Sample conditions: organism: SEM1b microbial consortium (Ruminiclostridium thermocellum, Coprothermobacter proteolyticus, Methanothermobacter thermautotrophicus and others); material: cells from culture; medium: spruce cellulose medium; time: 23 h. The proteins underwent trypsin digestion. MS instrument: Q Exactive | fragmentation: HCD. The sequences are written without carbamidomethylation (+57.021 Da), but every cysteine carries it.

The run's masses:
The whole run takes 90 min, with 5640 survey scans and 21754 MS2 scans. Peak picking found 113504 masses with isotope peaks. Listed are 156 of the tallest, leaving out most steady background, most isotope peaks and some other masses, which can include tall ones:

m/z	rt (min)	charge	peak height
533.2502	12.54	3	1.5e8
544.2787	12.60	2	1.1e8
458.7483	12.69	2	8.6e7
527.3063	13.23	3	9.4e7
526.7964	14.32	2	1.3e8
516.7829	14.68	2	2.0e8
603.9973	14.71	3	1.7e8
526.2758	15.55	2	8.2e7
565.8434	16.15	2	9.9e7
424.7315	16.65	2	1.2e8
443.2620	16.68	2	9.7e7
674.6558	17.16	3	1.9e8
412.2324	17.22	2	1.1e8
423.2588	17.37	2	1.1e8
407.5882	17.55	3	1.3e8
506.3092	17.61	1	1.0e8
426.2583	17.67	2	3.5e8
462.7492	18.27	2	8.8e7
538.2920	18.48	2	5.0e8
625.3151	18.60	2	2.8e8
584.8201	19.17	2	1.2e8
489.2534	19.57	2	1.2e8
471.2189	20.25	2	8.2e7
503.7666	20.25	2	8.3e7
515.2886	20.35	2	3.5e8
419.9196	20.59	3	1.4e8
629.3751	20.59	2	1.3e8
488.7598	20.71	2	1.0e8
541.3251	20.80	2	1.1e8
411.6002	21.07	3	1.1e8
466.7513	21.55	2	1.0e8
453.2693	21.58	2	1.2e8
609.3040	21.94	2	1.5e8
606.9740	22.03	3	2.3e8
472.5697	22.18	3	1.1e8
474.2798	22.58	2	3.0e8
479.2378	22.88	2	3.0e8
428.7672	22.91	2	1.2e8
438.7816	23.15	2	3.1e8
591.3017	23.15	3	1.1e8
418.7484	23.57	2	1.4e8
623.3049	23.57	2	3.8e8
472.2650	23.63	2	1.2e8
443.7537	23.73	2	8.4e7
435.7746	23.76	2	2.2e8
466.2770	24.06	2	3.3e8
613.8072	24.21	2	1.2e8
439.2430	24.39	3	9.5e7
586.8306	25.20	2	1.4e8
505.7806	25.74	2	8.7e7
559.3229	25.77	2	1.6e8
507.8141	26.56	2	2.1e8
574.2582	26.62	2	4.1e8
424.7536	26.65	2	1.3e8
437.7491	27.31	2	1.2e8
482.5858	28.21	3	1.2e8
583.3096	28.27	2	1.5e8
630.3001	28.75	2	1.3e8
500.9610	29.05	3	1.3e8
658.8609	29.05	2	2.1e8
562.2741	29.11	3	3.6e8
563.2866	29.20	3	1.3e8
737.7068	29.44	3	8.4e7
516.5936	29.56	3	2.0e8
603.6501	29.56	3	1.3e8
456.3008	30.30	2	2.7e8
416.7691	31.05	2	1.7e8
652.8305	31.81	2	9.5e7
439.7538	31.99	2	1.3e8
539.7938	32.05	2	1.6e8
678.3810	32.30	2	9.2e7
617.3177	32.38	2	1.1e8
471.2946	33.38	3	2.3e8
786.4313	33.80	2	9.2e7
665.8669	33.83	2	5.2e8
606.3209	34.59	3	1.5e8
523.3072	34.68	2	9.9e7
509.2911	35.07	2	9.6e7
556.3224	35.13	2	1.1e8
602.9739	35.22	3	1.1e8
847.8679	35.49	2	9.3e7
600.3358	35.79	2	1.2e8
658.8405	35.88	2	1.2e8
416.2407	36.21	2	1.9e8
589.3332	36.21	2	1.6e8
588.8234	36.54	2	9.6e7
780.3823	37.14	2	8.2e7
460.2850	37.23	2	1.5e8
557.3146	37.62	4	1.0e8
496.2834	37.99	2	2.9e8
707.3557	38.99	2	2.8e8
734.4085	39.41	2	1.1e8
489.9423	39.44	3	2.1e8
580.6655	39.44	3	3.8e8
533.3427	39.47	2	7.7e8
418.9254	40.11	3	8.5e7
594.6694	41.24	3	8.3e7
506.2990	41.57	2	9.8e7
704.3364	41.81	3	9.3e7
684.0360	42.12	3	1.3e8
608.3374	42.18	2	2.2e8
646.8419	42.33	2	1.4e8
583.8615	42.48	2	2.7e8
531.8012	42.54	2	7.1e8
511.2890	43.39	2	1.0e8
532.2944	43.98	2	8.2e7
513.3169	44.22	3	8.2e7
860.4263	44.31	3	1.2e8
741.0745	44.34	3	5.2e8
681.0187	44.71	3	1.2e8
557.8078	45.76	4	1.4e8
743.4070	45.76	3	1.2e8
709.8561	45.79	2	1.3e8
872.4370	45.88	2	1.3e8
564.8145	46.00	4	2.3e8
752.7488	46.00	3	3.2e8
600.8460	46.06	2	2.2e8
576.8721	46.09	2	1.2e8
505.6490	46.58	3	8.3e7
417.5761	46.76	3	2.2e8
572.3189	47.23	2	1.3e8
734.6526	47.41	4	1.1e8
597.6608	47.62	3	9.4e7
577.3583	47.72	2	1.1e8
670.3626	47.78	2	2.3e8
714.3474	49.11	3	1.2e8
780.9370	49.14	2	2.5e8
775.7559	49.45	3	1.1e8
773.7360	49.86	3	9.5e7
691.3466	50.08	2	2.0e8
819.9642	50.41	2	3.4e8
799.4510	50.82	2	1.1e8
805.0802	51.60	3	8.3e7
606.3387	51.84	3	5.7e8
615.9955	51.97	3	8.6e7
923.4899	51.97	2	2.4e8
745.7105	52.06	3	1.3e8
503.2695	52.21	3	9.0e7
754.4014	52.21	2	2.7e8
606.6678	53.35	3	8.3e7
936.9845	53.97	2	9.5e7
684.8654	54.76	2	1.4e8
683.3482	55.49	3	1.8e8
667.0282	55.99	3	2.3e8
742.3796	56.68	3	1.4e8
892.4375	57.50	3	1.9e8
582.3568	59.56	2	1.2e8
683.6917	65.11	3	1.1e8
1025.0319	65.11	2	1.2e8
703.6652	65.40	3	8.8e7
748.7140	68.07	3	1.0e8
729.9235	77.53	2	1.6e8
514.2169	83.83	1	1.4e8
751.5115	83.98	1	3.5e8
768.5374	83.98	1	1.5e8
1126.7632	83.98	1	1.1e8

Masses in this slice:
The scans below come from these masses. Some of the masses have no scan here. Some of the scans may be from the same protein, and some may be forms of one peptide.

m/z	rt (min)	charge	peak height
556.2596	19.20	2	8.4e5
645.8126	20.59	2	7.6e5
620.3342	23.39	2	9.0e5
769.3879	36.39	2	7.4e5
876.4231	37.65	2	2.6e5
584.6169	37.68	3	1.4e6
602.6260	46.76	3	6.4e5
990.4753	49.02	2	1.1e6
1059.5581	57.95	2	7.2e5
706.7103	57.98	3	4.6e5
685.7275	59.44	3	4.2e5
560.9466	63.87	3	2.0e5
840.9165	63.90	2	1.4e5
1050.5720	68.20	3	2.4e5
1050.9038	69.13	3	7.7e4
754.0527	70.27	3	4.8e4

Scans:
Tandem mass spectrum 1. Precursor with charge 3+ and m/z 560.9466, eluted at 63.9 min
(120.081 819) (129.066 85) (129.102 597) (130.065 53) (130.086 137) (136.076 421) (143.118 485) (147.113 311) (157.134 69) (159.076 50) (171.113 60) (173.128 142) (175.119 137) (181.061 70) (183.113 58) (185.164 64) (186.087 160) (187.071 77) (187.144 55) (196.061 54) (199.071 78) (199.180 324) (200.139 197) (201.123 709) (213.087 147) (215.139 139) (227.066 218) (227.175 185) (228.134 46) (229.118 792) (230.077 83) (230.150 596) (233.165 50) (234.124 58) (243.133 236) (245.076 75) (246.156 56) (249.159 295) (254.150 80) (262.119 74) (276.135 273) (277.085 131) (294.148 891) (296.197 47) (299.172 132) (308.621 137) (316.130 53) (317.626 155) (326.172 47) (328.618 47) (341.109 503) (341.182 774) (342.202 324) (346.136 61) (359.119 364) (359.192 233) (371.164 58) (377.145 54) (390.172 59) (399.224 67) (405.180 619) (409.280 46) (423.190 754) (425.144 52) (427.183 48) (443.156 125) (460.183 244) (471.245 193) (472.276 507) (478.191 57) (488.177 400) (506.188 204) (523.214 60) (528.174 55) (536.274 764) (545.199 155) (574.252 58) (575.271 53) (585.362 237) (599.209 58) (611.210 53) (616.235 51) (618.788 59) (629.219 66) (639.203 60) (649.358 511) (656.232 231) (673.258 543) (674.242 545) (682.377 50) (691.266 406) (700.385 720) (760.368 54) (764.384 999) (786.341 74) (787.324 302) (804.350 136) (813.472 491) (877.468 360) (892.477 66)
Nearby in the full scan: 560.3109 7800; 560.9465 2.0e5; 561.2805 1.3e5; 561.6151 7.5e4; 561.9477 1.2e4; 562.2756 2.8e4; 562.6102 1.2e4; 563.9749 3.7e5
Annotated peaks:
F immonium: 120.081
y1-H2O: 129.102
y1-NH3: 130.086
internal-GI-CO: 143.118
y1: 147.113
internal-GI: 171.113
internal-QG: 186.087
internal-II-CO: 199.180
internal-ID-CO: 201.123
internal-IE-CO: 215.139
b2-H2O: 227.066
internal-II: 227.175
internal-ID: 229.118
internal-DN: 230.077
y2-CH4SO: 230.150
internal-NF-CO: 234.124
internal-IE: 243.133
b2: 245.076
internal-NF: 262.119
y2-H2O: 276.135
internal-EM[+15.9949]: 277.085
y2: 294.148
internal-QGI: 299.172
b3-H2O: 341.109
internal-IID: 342.202
b3: 359.119
y3-CH4SO: 359.192
internal-DNF: 377.145
internal-GIID: 399.224
y3-H2O: 405.180
y3: 423.190
internal-DLIE: 471.245
y4-CH4SO: 472.276
a4: 478.191
b4-H2O: 488.177
b4: 506.188
y4: 536.274
y5-CH4SO: 585.362
b5-H2O: 616.235
y5: 649.358
b6-H2O: 673.258
b6-NH3: 674.242
b6: 691.266
y6-CH4SO: 700.385
y6: 764.384
b7-H2O: 786.341
b7-NH3: 787.324
b7: 804.350
y7-CH4SO: 813.472
y7: 877.468
Candidate: EDNFQGIIDLIEM[+15.9949]K
Reliability: 99%
Protein: Elongation factor G (fusA, A3DIZ9, Acetivibrio thermocellus)

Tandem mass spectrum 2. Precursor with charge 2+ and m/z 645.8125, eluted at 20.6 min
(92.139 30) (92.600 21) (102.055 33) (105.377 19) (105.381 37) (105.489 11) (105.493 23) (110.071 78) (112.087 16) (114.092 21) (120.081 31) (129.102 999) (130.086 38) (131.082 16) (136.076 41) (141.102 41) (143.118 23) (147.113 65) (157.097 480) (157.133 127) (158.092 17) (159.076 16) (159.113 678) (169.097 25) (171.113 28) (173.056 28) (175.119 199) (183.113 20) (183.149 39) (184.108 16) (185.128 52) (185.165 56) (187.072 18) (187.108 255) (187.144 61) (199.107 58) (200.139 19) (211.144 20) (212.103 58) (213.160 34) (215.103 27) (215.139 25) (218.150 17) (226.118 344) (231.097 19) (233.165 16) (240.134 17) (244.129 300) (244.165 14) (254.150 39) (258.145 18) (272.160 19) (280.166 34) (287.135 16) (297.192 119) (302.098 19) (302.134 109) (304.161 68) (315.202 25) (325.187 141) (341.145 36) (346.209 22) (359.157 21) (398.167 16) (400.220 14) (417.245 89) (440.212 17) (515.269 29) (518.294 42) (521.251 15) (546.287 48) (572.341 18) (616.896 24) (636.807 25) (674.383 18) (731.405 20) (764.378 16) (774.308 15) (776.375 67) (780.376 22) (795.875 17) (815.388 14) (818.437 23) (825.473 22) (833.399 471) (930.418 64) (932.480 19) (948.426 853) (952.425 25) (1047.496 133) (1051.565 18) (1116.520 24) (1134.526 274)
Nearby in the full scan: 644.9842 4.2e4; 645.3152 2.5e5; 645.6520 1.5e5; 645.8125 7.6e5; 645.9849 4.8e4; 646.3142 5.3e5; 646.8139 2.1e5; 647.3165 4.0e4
Annotated peaks:
E immonium: 102.055
R-NH3 immonium: 112.087
a2: 129.102
b2: 157.097
y1-NH3: 158.092
internal-GE-CO: 159.076
internal-VS-CO: 159.113
internal-VS-H2O: 169.097
internal-DG: 173.056
y1: 175.119
internal-GE: 187.072
internal-VS: 187.108
internal-VD: 215.103
b3-H2O: 226.118
internal-ET: 231.097
b3: 244.129
y2-NH3: 287.135
internal-DGE: 302.098
internal-SVD: 302.134
y2: 304.161
b4-H2O: 325.187
internal-SVDG: 359.157
y3-NH3: 400.220
y3: 417.245
b5-H2O: 440.212
y4: 546.287
precursor-H2O++: 636.807
y6: 776.375
y7-H2O: 815.388
y7: 833.399
y8-H2O: 930.418
y8: 948.426
y9: 1047.496
y10: 1134.526
Candidate: GVSVDGETEIER
Reliability: 99%
Protein: Elongation factor G (fusA, A3DIZ9, Acetivibrio thermocellus)

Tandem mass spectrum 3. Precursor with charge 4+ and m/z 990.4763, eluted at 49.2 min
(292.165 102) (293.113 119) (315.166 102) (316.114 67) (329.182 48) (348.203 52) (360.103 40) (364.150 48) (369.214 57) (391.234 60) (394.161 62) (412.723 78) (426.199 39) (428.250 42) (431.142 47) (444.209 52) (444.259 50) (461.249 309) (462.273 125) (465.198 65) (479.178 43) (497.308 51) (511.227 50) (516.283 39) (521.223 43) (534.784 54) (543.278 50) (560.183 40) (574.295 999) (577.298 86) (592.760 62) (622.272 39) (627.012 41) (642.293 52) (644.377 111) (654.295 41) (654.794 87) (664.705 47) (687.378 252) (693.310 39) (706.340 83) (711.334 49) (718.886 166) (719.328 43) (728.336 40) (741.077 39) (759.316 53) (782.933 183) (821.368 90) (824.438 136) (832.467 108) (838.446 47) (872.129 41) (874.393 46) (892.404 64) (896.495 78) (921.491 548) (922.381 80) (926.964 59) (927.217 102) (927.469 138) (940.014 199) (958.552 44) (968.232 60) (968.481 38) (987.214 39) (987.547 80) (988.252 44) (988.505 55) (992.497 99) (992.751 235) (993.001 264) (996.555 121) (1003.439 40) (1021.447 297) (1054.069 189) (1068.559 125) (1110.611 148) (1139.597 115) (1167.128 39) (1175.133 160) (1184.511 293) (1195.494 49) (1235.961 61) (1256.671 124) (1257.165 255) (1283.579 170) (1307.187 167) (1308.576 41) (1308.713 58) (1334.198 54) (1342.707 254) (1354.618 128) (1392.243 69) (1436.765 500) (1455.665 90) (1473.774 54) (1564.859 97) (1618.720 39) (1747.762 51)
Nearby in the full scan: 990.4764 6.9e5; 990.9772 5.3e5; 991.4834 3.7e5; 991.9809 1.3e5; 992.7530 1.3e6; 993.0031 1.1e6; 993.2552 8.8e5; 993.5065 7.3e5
Annotated peaks: no ion series assigned
Candidate: unknown

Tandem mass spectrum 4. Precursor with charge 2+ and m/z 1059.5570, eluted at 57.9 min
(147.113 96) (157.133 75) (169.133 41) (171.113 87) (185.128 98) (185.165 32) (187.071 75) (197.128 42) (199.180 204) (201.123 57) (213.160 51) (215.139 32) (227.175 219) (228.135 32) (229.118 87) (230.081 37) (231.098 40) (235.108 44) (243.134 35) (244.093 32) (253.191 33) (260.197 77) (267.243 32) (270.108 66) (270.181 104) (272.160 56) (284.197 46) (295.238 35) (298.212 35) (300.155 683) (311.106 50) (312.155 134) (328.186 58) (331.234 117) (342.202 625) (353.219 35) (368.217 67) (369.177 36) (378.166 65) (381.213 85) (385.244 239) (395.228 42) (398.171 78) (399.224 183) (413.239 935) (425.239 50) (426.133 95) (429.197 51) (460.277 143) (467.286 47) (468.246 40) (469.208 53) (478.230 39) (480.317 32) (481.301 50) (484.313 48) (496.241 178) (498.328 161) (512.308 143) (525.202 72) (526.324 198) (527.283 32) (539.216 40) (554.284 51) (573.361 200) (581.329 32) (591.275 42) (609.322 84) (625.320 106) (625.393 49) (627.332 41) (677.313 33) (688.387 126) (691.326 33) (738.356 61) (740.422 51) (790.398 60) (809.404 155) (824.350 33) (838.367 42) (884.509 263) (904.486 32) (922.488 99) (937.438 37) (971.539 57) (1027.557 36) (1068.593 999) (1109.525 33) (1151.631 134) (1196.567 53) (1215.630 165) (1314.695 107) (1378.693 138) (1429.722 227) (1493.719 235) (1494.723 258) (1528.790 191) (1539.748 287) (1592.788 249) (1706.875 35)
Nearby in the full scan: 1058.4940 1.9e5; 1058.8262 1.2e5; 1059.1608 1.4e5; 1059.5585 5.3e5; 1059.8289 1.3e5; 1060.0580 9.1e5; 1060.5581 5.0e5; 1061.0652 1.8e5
Annotated peaks:
y1: 147.113
internal-AI-CO: 157.133
internal-PV-CO: 169.133
internal-AI: 185.128
internal-IV-CO: 185.165
internal-DA: 187.071
internal-PV: 197.128
a2: 199.180
internal-LD-CO: 201.123
internal-IV: 213.160
internal-IE-CO: 215.139
b2: 227.175
internal-LD: 229.118
internal-IE: 243.134
y2: 260.197
internal-AIV: 284.197
internal-LDA: 300.155
internal-YM[+15.9949]: 311.106
internal-PVD: 312.155
internal-IVD: 328.186
y3: 331.234
b3: 342.202
internal-VDY: 378.166
internal-PSPV: 381.213
a4: 385.244
b4-H2O: 395.228
internal-DAIV: 399.224
b4: 413.239
internal-PVDI: 425.239
internal-DYM[+15.9949]: 426.133
internal-DIEA: 429.197
y4: 460.277
internal-PSPVD: 496.241
a5: 498.328
internal-VDYM[+15.9949]: 525.202
b5: 526.324
internal-PVDIE: 554.284
y5: 573.361
internal-PSPVDI: 609.322
internal-PVDIEA: 625.320
b6: 625.393
y6: 688.387
y13-H2O++: 738.356
b7: 740.422
y8: 884.509
y9: 971.539
precursor-CH4SO++: 1027.557
y10: 1068.593
y11-CH4SO: 1151.631
y11: 1215.630
y12-CH4SO: 1314.695
y12: 1378.693
y13-CH4SO: 1429.722
y13: 1493.719
y13 M+1: 1494.723
y14-CH4SO: 1528.790
y14: 1592.788
Candidate: LLDAIVDYM[+15.9949]PSPVDIEAIK
Reliability: 99%
Protein: Elongation factor G (fusA, A3DIZ9, Acetivibrio thermocellus)

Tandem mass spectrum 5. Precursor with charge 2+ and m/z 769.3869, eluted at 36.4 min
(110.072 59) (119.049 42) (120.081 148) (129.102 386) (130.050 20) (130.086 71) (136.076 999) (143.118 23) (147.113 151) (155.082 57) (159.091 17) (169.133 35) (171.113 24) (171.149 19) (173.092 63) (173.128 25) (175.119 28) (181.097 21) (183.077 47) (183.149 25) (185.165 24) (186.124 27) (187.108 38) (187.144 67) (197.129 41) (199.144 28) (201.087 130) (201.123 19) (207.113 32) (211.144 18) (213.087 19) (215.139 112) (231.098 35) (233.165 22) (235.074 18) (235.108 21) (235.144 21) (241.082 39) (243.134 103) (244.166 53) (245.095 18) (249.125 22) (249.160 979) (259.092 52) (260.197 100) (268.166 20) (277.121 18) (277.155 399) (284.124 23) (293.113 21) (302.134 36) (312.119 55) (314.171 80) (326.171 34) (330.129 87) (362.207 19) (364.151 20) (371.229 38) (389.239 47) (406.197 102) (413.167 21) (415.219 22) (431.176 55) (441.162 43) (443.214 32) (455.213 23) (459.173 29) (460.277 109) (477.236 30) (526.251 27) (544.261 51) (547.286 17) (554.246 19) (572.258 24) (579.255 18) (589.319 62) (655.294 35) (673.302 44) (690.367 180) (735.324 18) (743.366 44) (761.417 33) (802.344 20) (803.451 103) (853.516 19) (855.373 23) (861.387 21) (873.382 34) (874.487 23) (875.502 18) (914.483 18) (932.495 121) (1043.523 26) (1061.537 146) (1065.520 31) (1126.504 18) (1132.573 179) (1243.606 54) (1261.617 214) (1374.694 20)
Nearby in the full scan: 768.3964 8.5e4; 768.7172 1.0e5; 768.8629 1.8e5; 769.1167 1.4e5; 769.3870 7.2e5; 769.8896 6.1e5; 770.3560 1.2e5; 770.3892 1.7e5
Annotated peaks: no ion series assigned
Candidate: not identified

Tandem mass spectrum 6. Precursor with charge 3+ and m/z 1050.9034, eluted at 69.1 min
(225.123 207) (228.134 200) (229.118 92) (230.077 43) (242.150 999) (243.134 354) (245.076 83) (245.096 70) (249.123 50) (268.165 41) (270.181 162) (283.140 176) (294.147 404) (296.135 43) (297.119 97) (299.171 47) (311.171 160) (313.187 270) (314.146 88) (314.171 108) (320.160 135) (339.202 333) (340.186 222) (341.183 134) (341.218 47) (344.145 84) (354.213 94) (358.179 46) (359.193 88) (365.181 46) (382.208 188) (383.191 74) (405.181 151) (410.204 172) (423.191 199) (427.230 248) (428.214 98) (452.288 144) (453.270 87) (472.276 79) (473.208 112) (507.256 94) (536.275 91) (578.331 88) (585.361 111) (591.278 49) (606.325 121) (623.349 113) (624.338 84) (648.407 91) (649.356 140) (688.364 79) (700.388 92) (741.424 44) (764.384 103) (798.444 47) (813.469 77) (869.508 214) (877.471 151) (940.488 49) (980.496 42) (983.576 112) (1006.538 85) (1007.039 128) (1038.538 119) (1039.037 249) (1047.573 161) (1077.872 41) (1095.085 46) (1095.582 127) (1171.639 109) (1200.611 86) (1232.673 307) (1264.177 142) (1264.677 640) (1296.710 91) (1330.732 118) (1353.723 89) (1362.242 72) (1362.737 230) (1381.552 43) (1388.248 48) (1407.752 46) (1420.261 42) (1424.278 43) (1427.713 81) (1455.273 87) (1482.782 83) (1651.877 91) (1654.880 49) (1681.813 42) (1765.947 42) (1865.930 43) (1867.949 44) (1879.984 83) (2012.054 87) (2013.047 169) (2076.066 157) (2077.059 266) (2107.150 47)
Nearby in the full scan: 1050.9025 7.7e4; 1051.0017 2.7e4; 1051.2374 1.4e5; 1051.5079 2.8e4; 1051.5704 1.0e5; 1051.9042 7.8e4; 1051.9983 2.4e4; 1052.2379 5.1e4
Annotated peaks:
b2-NH3: 225.123
b2: 242.150
internal-PIG: 268.165
internal-ANP: 283.140
y2: 294.147
internal-QGI: 299.171
internal-NPV: 311.171
b3: 313.187
internal-QAN: 314.146
internal-PIQ[+0.9840]: 340.186
y3-CH4SO: 359.193
internal-ANPV: 382.208
y3-H2O: 405.181
b4-NH3: 410.204
y3: 423.191
b4: 427.230
internal-PIQ[+0.9840]L: 453.270
y4-CH4SO: 472.276
b5-NH3: 507.256
y4: 536.275
y5-CH4SO: 585.361
b6-NH3: 606.325
b6: 623.349
y5: 649.356
y6-CH4SO: 700.388
y6: 764.384
y7-CH4SO: 813.469
y7: 877.471
y9-CH4SO: 983.576
y18-CH4SO++: 1006.538
y18-CH4SO++ M+1: 1007.039
y18++: 1038.538
y18++ M+1: 1039.037
y9: 1047.573
y19++: 1095.085
y22-CH4SO++: 1232.673
y22++: 1264.677
y24-CH4SO++: 1330.732
y24-H2O++: 1353.723
y24++: 1362.737
b26-H2O++: 1420.261
y26++: 1455.273
y16: 1865.930
y18: 2076.066
y18 M+1: 2077.059
Candidate: LQANPVPIQ[+0.9840]LPIGKEDNFQGIIDLIEM[+15.9949]K
Reliability: 35%
Other possibilities: LQANPVPIQLPIGKEDNFQ[+0.9840]GIIDLIEM[+15.9949]K - 25%; LQANPVPIQLPIGKEDN[+0.9840]FQGIIDLIEM[+15.9949]K - 20%; LQANPVPIQLPIGKEDNFQGIIDLIEM[+15.9949]K with an M+1 precursor - 10%
Protein: Elongation factor G (fusA, A3DIZ9, Acetivibrio thermocellus)

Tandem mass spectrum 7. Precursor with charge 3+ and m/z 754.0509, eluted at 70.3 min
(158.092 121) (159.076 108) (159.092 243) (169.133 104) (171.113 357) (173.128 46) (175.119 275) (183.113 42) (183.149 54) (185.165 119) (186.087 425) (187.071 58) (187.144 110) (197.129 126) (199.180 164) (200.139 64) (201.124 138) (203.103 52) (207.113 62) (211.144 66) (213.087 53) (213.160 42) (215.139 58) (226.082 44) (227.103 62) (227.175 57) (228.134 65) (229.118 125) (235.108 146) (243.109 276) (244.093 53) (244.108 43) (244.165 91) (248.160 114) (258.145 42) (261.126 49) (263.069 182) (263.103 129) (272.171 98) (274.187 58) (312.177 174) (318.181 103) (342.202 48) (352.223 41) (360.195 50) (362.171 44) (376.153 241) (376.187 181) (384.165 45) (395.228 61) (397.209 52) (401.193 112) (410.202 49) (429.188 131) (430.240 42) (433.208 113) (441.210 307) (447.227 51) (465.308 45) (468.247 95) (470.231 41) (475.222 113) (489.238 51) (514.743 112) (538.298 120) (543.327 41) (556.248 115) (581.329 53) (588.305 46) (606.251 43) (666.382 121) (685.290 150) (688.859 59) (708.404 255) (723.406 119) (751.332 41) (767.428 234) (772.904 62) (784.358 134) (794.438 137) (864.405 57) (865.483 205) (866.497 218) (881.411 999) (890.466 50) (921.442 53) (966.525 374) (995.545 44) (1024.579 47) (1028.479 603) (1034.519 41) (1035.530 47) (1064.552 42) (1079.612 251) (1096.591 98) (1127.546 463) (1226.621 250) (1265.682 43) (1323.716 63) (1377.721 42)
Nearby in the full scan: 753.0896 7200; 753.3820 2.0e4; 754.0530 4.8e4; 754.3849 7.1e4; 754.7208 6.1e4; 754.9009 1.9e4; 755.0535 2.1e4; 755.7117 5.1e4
Annotated peaks:
y1-NH3: 158.092
b2: 171.113
y1: 175.119
y2: 312.177
b3: 318.181
internal-DLL: 342.202
internal-M[+15.9949]IV: 360.195
internal-VFD: 362.171
internal-LDM[+15.9949]: 376.153
internal-FDL: 376.187
y6-NH3++: 384.165
b4: 433.208
y7++: 441.210
internal-DM[+15.9949]IV: 475.222
internal-LLDM[+15.9949]: 489.238
y8++: 514.743
y4: 556.248
y5: 685.290
y6: 784.358
y7: 881.411
b8: 921.442
y8: 1028.479
b9: 1034.519
b9 M+1: 1035.530
y9: 1127.546
y10: 1226.621
Candidate: AVFDLLDM[+15.9949]IVVFPVEDEHR
Reliability: 99%
Protein: Redox-regulated ATPase YchF (ychF, A0A842YQF6, Methanothermobacter thermautotrophicus)

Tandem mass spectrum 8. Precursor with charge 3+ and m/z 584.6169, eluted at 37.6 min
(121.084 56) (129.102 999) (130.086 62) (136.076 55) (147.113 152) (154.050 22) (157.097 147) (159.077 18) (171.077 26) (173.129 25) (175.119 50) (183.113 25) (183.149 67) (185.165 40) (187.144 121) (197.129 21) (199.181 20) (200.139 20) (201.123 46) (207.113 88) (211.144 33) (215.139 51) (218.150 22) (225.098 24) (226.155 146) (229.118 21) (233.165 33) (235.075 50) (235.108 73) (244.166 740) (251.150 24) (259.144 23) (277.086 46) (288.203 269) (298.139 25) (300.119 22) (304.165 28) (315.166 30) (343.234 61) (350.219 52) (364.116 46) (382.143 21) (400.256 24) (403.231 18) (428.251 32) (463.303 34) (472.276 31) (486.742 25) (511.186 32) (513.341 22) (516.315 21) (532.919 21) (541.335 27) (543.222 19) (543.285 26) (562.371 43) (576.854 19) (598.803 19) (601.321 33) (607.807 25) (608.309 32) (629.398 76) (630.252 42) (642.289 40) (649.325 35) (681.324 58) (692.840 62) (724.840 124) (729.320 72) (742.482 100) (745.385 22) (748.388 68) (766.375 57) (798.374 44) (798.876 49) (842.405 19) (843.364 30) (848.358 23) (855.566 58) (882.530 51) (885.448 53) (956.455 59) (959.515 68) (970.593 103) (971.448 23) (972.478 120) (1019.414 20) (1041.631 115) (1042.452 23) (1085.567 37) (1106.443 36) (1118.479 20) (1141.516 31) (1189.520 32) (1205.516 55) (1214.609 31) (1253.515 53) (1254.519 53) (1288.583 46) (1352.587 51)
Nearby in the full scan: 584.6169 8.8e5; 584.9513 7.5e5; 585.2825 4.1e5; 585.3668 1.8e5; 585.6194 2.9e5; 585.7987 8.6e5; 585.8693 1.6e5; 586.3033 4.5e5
Annotated peaks:
a2: 129.102
y1-NH3: 130.086
y1: 147.113
b2: 157.097
internal-IS-CO: 173.129
internal-IS-H2O: 183.113
internal-VP: 197.129
internal-IS: 201.123
internal-FS-CO: 207.113
internal-SH: 225.098
y2-H2O: 226.155
internal-EV: 229.118
internal-SM[+15.9949]: 235.075
internal-FS: 235.108
y2: 244.166
internal-M[+15.9949]E: 277.086
b3: 304.165
y3: 343.234
internal-SM[+15.9949]E: 364.116
internal-FSM[+15.9949]: 382.143
y4: 472.276
y8++: 486.742
internal-FSM[+15.9949]E: 511.186
internal-HFEE: 543.222
y9++: 543.285
y10-H2O++: 598.803
y5: 601.321
y10++: 607.807
y10++ M+1: 608.309
y11-CH4SO++: 649.325
y11++: 681.324
y12-CH4SO++: 692.840
y12++: 724.840
y6: 748.388
y13-CH4SO++: 766.375
y13++: 798.374
y13++ M+1: 798.876
y7: 885.448
y8: 972.478
y9: 1085.567
y10: 1214.609
Candidate: GVFSM[+15.9949]EISHFEEVPK
Reliability: 99%
Protein: Elongation factor G (fusA, A3DIZ9, Acetivibrio thermocellus)

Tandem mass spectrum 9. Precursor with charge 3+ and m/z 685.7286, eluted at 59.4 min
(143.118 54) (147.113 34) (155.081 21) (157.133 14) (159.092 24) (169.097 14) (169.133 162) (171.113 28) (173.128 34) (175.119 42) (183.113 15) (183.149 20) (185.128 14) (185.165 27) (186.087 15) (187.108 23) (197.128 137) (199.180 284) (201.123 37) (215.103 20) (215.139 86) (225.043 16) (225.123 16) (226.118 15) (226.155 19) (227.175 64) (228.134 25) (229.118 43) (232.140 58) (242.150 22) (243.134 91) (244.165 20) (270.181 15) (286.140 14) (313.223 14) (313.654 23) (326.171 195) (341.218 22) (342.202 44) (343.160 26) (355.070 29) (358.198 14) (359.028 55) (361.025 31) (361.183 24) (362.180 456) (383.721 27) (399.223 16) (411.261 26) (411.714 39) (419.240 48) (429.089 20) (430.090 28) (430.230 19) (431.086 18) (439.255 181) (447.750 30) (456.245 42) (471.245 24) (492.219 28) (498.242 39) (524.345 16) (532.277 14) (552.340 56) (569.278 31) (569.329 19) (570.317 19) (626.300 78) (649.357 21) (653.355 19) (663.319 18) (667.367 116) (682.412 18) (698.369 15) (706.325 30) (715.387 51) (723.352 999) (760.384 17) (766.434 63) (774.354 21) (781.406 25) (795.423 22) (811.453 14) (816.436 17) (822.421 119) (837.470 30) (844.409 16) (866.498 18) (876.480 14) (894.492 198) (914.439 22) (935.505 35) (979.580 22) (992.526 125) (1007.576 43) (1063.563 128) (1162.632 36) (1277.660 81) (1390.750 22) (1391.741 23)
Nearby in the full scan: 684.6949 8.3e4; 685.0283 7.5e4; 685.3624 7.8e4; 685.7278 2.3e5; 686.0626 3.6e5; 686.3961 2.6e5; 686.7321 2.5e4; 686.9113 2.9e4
Annotated peaks:
internal-VA-CO: 143.118
internal-PG: 155.081
internal-PV-CO: 169.133
internal-VA: 171.113
y1: 175.119
internal-DV-CO: 187.108
internal-PV: 197.128
a2: 199.180
internal-VE-CO: 201.123
internal-DV: 215.103
internal-EL-CO: 215.139
internal-EL-H2O: 225.123
internal-PGA: 226.118
b2: 227.175
internal-VAG: 228.134
internal-VE: 229.118
y2: 232.140
internal-AGL: 242.150
internal-EL: 243.134
internal-GLV: 270.181
internal-DVA: 286.140
y6++: 313.654
internal-PVE: 326.171
internal-VAGL: 341.218
internal-VEL: 342.202
internal-DVAG: 343.160
y3: 361.183
y7++: 362.180
internal-IDVA: 399.223
y8++: 411.714
internal-IPVE: 439.255
internal-ELID: 471.245
internal-PGAHE: 492.219
y4: 498.242
a5: 524.345
b5: 552.340
y5: 569.278
y6: 626.300
internal-PVELID: 667.367
y7-NH3: 706.325
y7: 723.352
y8: 822.421
y9: 935.505
y10: 992.526
y11: 1063.563
y12: 1162.632
y13: 1277.660
y14: 1390.750
y14 M+1: 1391.741
Candidate: LIPVELIDVAGLVPGAHEGR
Reliability: 99%
Protein: Redox-regulated ATPase YchF (ychF, A0A842YQF6, Methanothermobacter thermautotrophicus)

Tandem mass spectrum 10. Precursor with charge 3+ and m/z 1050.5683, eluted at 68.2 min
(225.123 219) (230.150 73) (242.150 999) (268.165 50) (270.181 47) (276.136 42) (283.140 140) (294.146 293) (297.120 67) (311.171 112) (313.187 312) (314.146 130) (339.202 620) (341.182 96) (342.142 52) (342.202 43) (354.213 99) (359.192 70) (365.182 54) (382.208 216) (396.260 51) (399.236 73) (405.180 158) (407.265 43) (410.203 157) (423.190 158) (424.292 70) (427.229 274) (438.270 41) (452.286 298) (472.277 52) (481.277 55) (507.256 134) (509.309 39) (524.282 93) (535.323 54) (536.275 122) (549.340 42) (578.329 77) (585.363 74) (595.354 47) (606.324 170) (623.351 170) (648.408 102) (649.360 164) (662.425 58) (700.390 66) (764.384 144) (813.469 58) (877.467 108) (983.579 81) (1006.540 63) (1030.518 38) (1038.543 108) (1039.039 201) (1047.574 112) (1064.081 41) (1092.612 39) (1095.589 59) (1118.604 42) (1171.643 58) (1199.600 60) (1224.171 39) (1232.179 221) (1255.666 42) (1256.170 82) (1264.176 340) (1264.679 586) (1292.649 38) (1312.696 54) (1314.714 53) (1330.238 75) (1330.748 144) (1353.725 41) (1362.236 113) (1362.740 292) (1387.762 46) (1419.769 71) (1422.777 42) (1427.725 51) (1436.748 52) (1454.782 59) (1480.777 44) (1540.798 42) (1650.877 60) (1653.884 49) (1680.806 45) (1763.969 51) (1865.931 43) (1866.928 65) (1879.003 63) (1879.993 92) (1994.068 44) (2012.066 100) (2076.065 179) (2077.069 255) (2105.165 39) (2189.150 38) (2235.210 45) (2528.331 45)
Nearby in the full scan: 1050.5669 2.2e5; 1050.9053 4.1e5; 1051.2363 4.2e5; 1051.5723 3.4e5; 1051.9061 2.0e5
Compared with scan 1, this peptide measures about 1468.87 Da heavier. Shared peaks include scan 1's y2, y3, y4, y5, y6 and y7.
Annotated peaks:
b2-NH3: 225.123
y2-CH4SO: 230.150
b2: 242.150
internal-PIG: 268.165
y2-H2O: 276.136
internal-ANP: 283.140
y2: 294.146
internal-NPV: 311.171
b3: 313.187
internal-QAN: 314.146
internal-PIQ: 339.202
internal-IID: 342.202
y3-CH4SO: 359.192
internal-ANPV: 382.208
internal-PIGK: 396.260
a4: 399.236
y3-H2O: 405.180
internal-PVPI: 407.265
b4-NH3: 410.203
y3: 423.190
b4: 427.229
internal-VPIQ: 438.270
internal-PIQL: 452.286
y4-CH4SO: 472.277
b5-NH3: 507.256
b5: 524.282
internal-PVPIQ: 535.323
y4: 536.275
internal-PIQLP: 549.340
y5-CH4SO: 585.363
a6: 595.354
b6-NH3: 606.324
b6: 623.351
internal-PVPIQL: 648.408
y5: 649.360
internal-PIQLPI: 662.425
y6-CH4SO: 700.390
y6: 764.384
y7-CH4SO: 813.469
y7: 877.467
y9-CH4SO: 983.579
y18-CH4SO++: 1006.540
y18++: 1038.543
y18++ M+1: 1039.039
y9: 1047.574
y22-CH4SO++: 1232.179
y22-NH3++: 1255.666
y22-NH3++ M+1: 1256.170
y22++: 1264.176
y22++ M+1: 1264.679
y24-CH4SO++: 1330.238
y24-CH4SO++ M+1: 1330.748
y24-NH3++: 1353.725
y24++: 1362.236
y24++ M+1: 1362.740
b26-H2O++: 1419.769
y26-CH4SO++: 1422.777
y12: 1436.748
y26++: 1454.782
y14: 1680.806
y16: 1865.931
y16 M+1: 1866.928
y18-CH4SO: 2012.066
y18: 2076.065
y18 M+1: 2077.069
y19: 2189.150
Candidate: LQANPVPIQLPIGKEDNFQGIIDLIEM[+15.9949]K
Reliability: 99%
Protein: Elongation factor G (fusA, A3DIZ9, Acetivibrio thermocellus)

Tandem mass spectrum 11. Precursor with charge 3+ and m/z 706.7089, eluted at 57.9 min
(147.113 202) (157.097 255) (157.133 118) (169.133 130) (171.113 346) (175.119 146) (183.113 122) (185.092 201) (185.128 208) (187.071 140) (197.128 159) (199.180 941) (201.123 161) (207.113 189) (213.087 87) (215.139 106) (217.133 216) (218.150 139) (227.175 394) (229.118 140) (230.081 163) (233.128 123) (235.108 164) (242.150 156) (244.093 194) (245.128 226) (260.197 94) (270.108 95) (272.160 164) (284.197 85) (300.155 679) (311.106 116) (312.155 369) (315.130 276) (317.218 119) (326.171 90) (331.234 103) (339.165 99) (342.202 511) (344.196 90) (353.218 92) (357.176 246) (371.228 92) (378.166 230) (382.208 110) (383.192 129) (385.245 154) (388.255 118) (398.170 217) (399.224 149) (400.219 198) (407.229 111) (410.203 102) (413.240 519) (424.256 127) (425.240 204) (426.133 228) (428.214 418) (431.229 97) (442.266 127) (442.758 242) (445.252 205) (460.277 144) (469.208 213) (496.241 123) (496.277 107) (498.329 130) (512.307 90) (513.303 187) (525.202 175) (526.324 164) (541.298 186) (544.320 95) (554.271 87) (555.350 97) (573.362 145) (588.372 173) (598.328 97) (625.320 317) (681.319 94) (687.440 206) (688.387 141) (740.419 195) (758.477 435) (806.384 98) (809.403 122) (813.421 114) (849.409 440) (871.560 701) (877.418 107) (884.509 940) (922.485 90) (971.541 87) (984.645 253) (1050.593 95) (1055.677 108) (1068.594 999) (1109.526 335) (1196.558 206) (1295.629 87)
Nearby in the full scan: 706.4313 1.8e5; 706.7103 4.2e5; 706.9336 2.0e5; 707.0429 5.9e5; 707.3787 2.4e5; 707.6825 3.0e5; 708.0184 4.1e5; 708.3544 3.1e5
The same neutral mass as scan 4, at another charge and at about the same time. Recurring here: scan 4's y2, y3, y4, y5, y6, y8, y9 and y10.
Annotated peaks:
y1: 147.113
a2: 199.180
b2: 227.175
y2: 260.197
internal-AIV: 284.197
internal-LDA: 300.155
internal-PVD: 312.155
y3: 331.234
b3: 342.202
internal-VDY: 378.166
a4: 385.245
internal-DAIV: 399.224
b4: 413.240
internal-PVDI: 425.240
internal-DYM[+15.9949]: 426.133
y4-H2O: 442.266
y8++: 442.758
y4: 460.277
internal-PSPVD: 496.241
a5: 498.329
internal-VDYM[+15.9949]: 525.202
b5: 526.324
y5-H2O: 555.350
y5: 573.362
internal-PVDIEA: 625.320
y6: 688.387
b7: 740.419
y8: 884.509
y9: 971.541
y10-H2O: 1050.593
y10: 1068.594
Candidate: LLDAIVDYM[+15.9949]PSPVDIEAIK
Reliability: 99%
Protein: Elongation factor G (fusA, A3DIZ9, Acetivibrio thermocellus)

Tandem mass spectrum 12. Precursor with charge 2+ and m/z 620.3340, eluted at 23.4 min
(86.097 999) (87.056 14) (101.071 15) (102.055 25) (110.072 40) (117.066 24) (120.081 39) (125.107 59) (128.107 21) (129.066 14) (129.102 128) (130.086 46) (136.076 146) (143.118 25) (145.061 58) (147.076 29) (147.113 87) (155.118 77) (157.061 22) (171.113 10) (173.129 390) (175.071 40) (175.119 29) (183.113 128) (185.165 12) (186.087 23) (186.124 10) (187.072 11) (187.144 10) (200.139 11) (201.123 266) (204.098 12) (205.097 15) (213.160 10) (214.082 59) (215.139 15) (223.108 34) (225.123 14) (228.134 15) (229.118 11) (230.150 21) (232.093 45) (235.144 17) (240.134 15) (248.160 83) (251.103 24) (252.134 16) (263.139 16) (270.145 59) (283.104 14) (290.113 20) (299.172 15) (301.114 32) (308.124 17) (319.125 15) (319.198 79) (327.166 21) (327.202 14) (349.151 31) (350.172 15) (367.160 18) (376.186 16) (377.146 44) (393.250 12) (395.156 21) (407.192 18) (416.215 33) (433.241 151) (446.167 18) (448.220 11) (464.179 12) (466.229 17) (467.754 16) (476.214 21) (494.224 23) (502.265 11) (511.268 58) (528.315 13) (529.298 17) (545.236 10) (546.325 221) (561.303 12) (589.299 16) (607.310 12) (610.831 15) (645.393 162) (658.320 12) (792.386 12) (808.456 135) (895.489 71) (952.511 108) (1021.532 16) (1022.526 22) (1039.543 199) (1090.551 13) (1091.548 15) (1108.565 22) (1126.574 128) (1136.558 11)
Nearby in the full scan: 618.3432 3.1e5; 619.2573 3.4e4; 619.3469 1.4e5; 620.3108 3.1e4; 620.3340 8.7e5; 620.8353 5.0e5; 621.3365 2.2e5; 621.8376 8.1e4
Annotated peaks:
L/I immonium: 86.097
N immonium: 87.056
internal-SG-CO: 117.066
y1-H2O: 129.102
y1-NH3: 130.086
Y immonium: 136.076
internal-SG: 145.061
internal-SS-CO: 147.076
y1: 147.113
internal-SS-H2O: 157.061
a2: 173.129
internal-SS: 175.071
b2-H2O: 183.113
internal-VL-CO: 185.165
internal-NA: 186.087
internal-LN-CO: 200.139
b2: 201.123
internal-VL: 213.160
internal-SSG-H2O: 214.082
internal-SY-CO: 223.108
internal-LN: 228.134
y2-H2O: 230.150
internal-SSG: 232.093
internal-YV-CO: 235.144
y2: 248.160
internal-SY: 251.103
internal-YV: 263.139
b3-H2O: 270.145
internal-GSY-H2O: 290.113
internal-LNA: 299.172
internal-GSY: 308.124
internal-SSGS: 319.125
y3: 319.198
b4-H2O: 327.166
internal-VLN: 327.202
internal-SYV: 350.172
internal-SGSY: 395.156
internal-GSYV: 407.192
y4-NH3: 416.215
y4: 433.241
y9-H2O++: 467.754
y10-H2O++: 511.268
y5-H2O: 528.315
y5-NH3: 529.298
y5: 546.325
y6: 645.393
y7: 808.456
y8: 895.489
y9: 952.511
y10-H2O: 1021.532
y10: 1039.543
y11-H2O: 1108.565
y11: 1126.574
Candidate: LSSGSYVLNATK
Reliability: 99%
Protein: Elongation factor G (fusA, A3DIZ9, Acetivibrio thermocellus)

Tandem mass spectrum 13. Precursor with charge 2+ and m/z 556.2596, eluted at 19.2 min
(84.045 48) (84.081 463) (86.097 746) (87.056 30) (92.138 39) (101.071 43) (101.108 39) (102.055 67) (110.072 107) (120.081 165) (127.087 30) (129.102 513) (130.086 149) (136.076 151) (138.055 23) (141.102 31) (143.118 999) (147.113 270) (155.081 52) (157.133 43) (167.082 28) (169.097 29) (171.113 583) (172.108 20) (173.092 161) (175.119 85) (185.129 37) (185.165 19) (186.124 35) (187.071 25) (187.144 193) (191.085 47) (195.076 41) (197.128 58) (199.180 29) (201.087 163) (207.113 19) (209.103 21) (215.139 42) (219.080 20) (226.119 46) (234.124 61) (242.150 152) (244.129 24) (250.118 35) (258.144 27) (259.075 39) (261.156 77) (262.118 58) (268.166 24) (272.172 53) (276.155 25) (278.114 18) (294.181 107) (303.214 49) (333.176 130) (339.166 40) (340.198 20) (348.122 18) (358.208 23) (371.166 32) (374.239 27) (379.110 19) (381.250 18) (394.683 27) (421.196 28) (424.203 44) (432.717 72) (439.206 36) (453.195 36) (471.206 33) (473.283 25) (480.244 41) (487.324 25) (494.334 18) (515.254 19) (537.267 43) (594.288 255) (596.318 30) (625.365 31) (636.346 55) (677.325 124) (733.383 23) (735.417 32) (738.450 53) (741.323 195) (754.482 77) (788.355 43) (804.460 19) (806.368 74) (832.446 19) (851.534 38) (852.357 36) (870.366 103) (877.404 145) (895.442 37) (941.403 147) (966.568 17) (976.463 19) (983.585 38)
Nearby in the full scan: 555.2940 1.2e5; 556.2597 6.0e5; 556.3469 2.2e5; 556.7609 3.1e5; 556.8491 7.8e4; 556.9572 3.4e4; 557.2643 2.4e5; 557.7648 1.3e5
Annotated peaks:
E-H2O immonium: 84.045
K-NH3 immonium: 84.081
L/I immonium: 86.097
K immonium: 101.108
E immonium: 102.055
F immonium: 120.081
y1-H2O: 129.102
y1-NH3: 130.086
a2: 143.118
y1: 147.113
internal-LA-CO: 157.133
b2: 171.113
internal-AE-CO: 173.092
internal-LA: 185.129
internal-GE: 187.071
internal-AE: 201.087
b3: 242.150
y2-H2O: 258.144
internal-GGF: 262.118
y2: 276.155
y3: 333.176
y7-CH4SO++: 339.166
internal-AEM[+15.9949]: 348.122
y7++: 371.166
y9-CH4SO++: 439.206
y9++: 471.206
y4: 480.244
y5: 537.267
y6: 594.288
y7-CH4SO: 677.325
y7: 741.323
y8-CH4SO: 806.368
y8-H2O: 852.357
y8: 870.366
y9-CH4SO: 877.404
y9: 941.403
Candidate: GLAEM[+15.9949]GGFGEK
Reliability: 99%
Protein: K(+)-insensitive pyrophosphate-energized proton pump (hppA, A3DFC7, Acetivibrio thermocellus)

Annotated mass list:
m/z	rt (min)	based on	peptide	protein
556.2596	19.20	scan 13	GLAEM[+15.9949]GGFGEK	hppA
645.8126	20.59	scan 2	GVSVDGETEIER	fusA
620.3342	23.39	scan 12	LSSGSYVLNATK	fusA
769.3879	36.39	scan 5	unknown	-
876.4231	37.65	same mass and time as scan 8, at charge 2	GVFSM[+15.9949]EISHFEEVPK	fusA
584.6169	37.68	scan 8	GVFSM[+15.9949]EISHFEEVPK	fusA
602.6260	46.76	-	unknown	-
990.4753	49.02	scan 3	unknown	-
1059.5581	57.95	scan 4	LLDAIVDYM[+15.9949]PSPVDIEAIK	fusA
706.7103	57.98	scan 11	LLDAIVDYM[+15.9949]PSPVDIEAIK	fusA
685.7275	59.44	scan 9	LIPVELIDVAGLVPGAHEGR	ychF
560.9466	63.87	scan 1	EDNFQGIIDLIEM[+15.9949]K	fusA
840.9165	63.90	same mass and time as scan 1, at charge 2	EDNFQGIIDLIEM[+15.9949]K	fusA
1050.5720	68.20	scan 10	LQANPVPIQLPIGKEDNFQGIIDLIEM[+15.9949]K	fusA
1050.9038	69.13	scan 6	LQANPVPIQ[+0.9840]LPIGKEDNFQGIIDLIEM[+15.9949]K (modification uncertain)	fusA
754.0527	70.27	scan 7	AVFDLLDM[+15.9949]IVVFPVEDEHR	ychF

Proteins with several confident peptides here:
- Scans 1, 2, 4, 6, 8, 10, 11 and 12: 6 peptides of Elongation factor G (fusA, A3DIZ9, Acetivibrio thermocellus). These scans cover residues 155-182, 270-300, 334-345 and 665-679 of its 697 residues.
- Scans 7 and 9: 2 peptides of Redox-regulated ATPase YchF (ychF, A0A842YQF6, Methanothermobacter thermautotrophicus). These scans cover residues 71-90 and 312-330 of its 396 residues.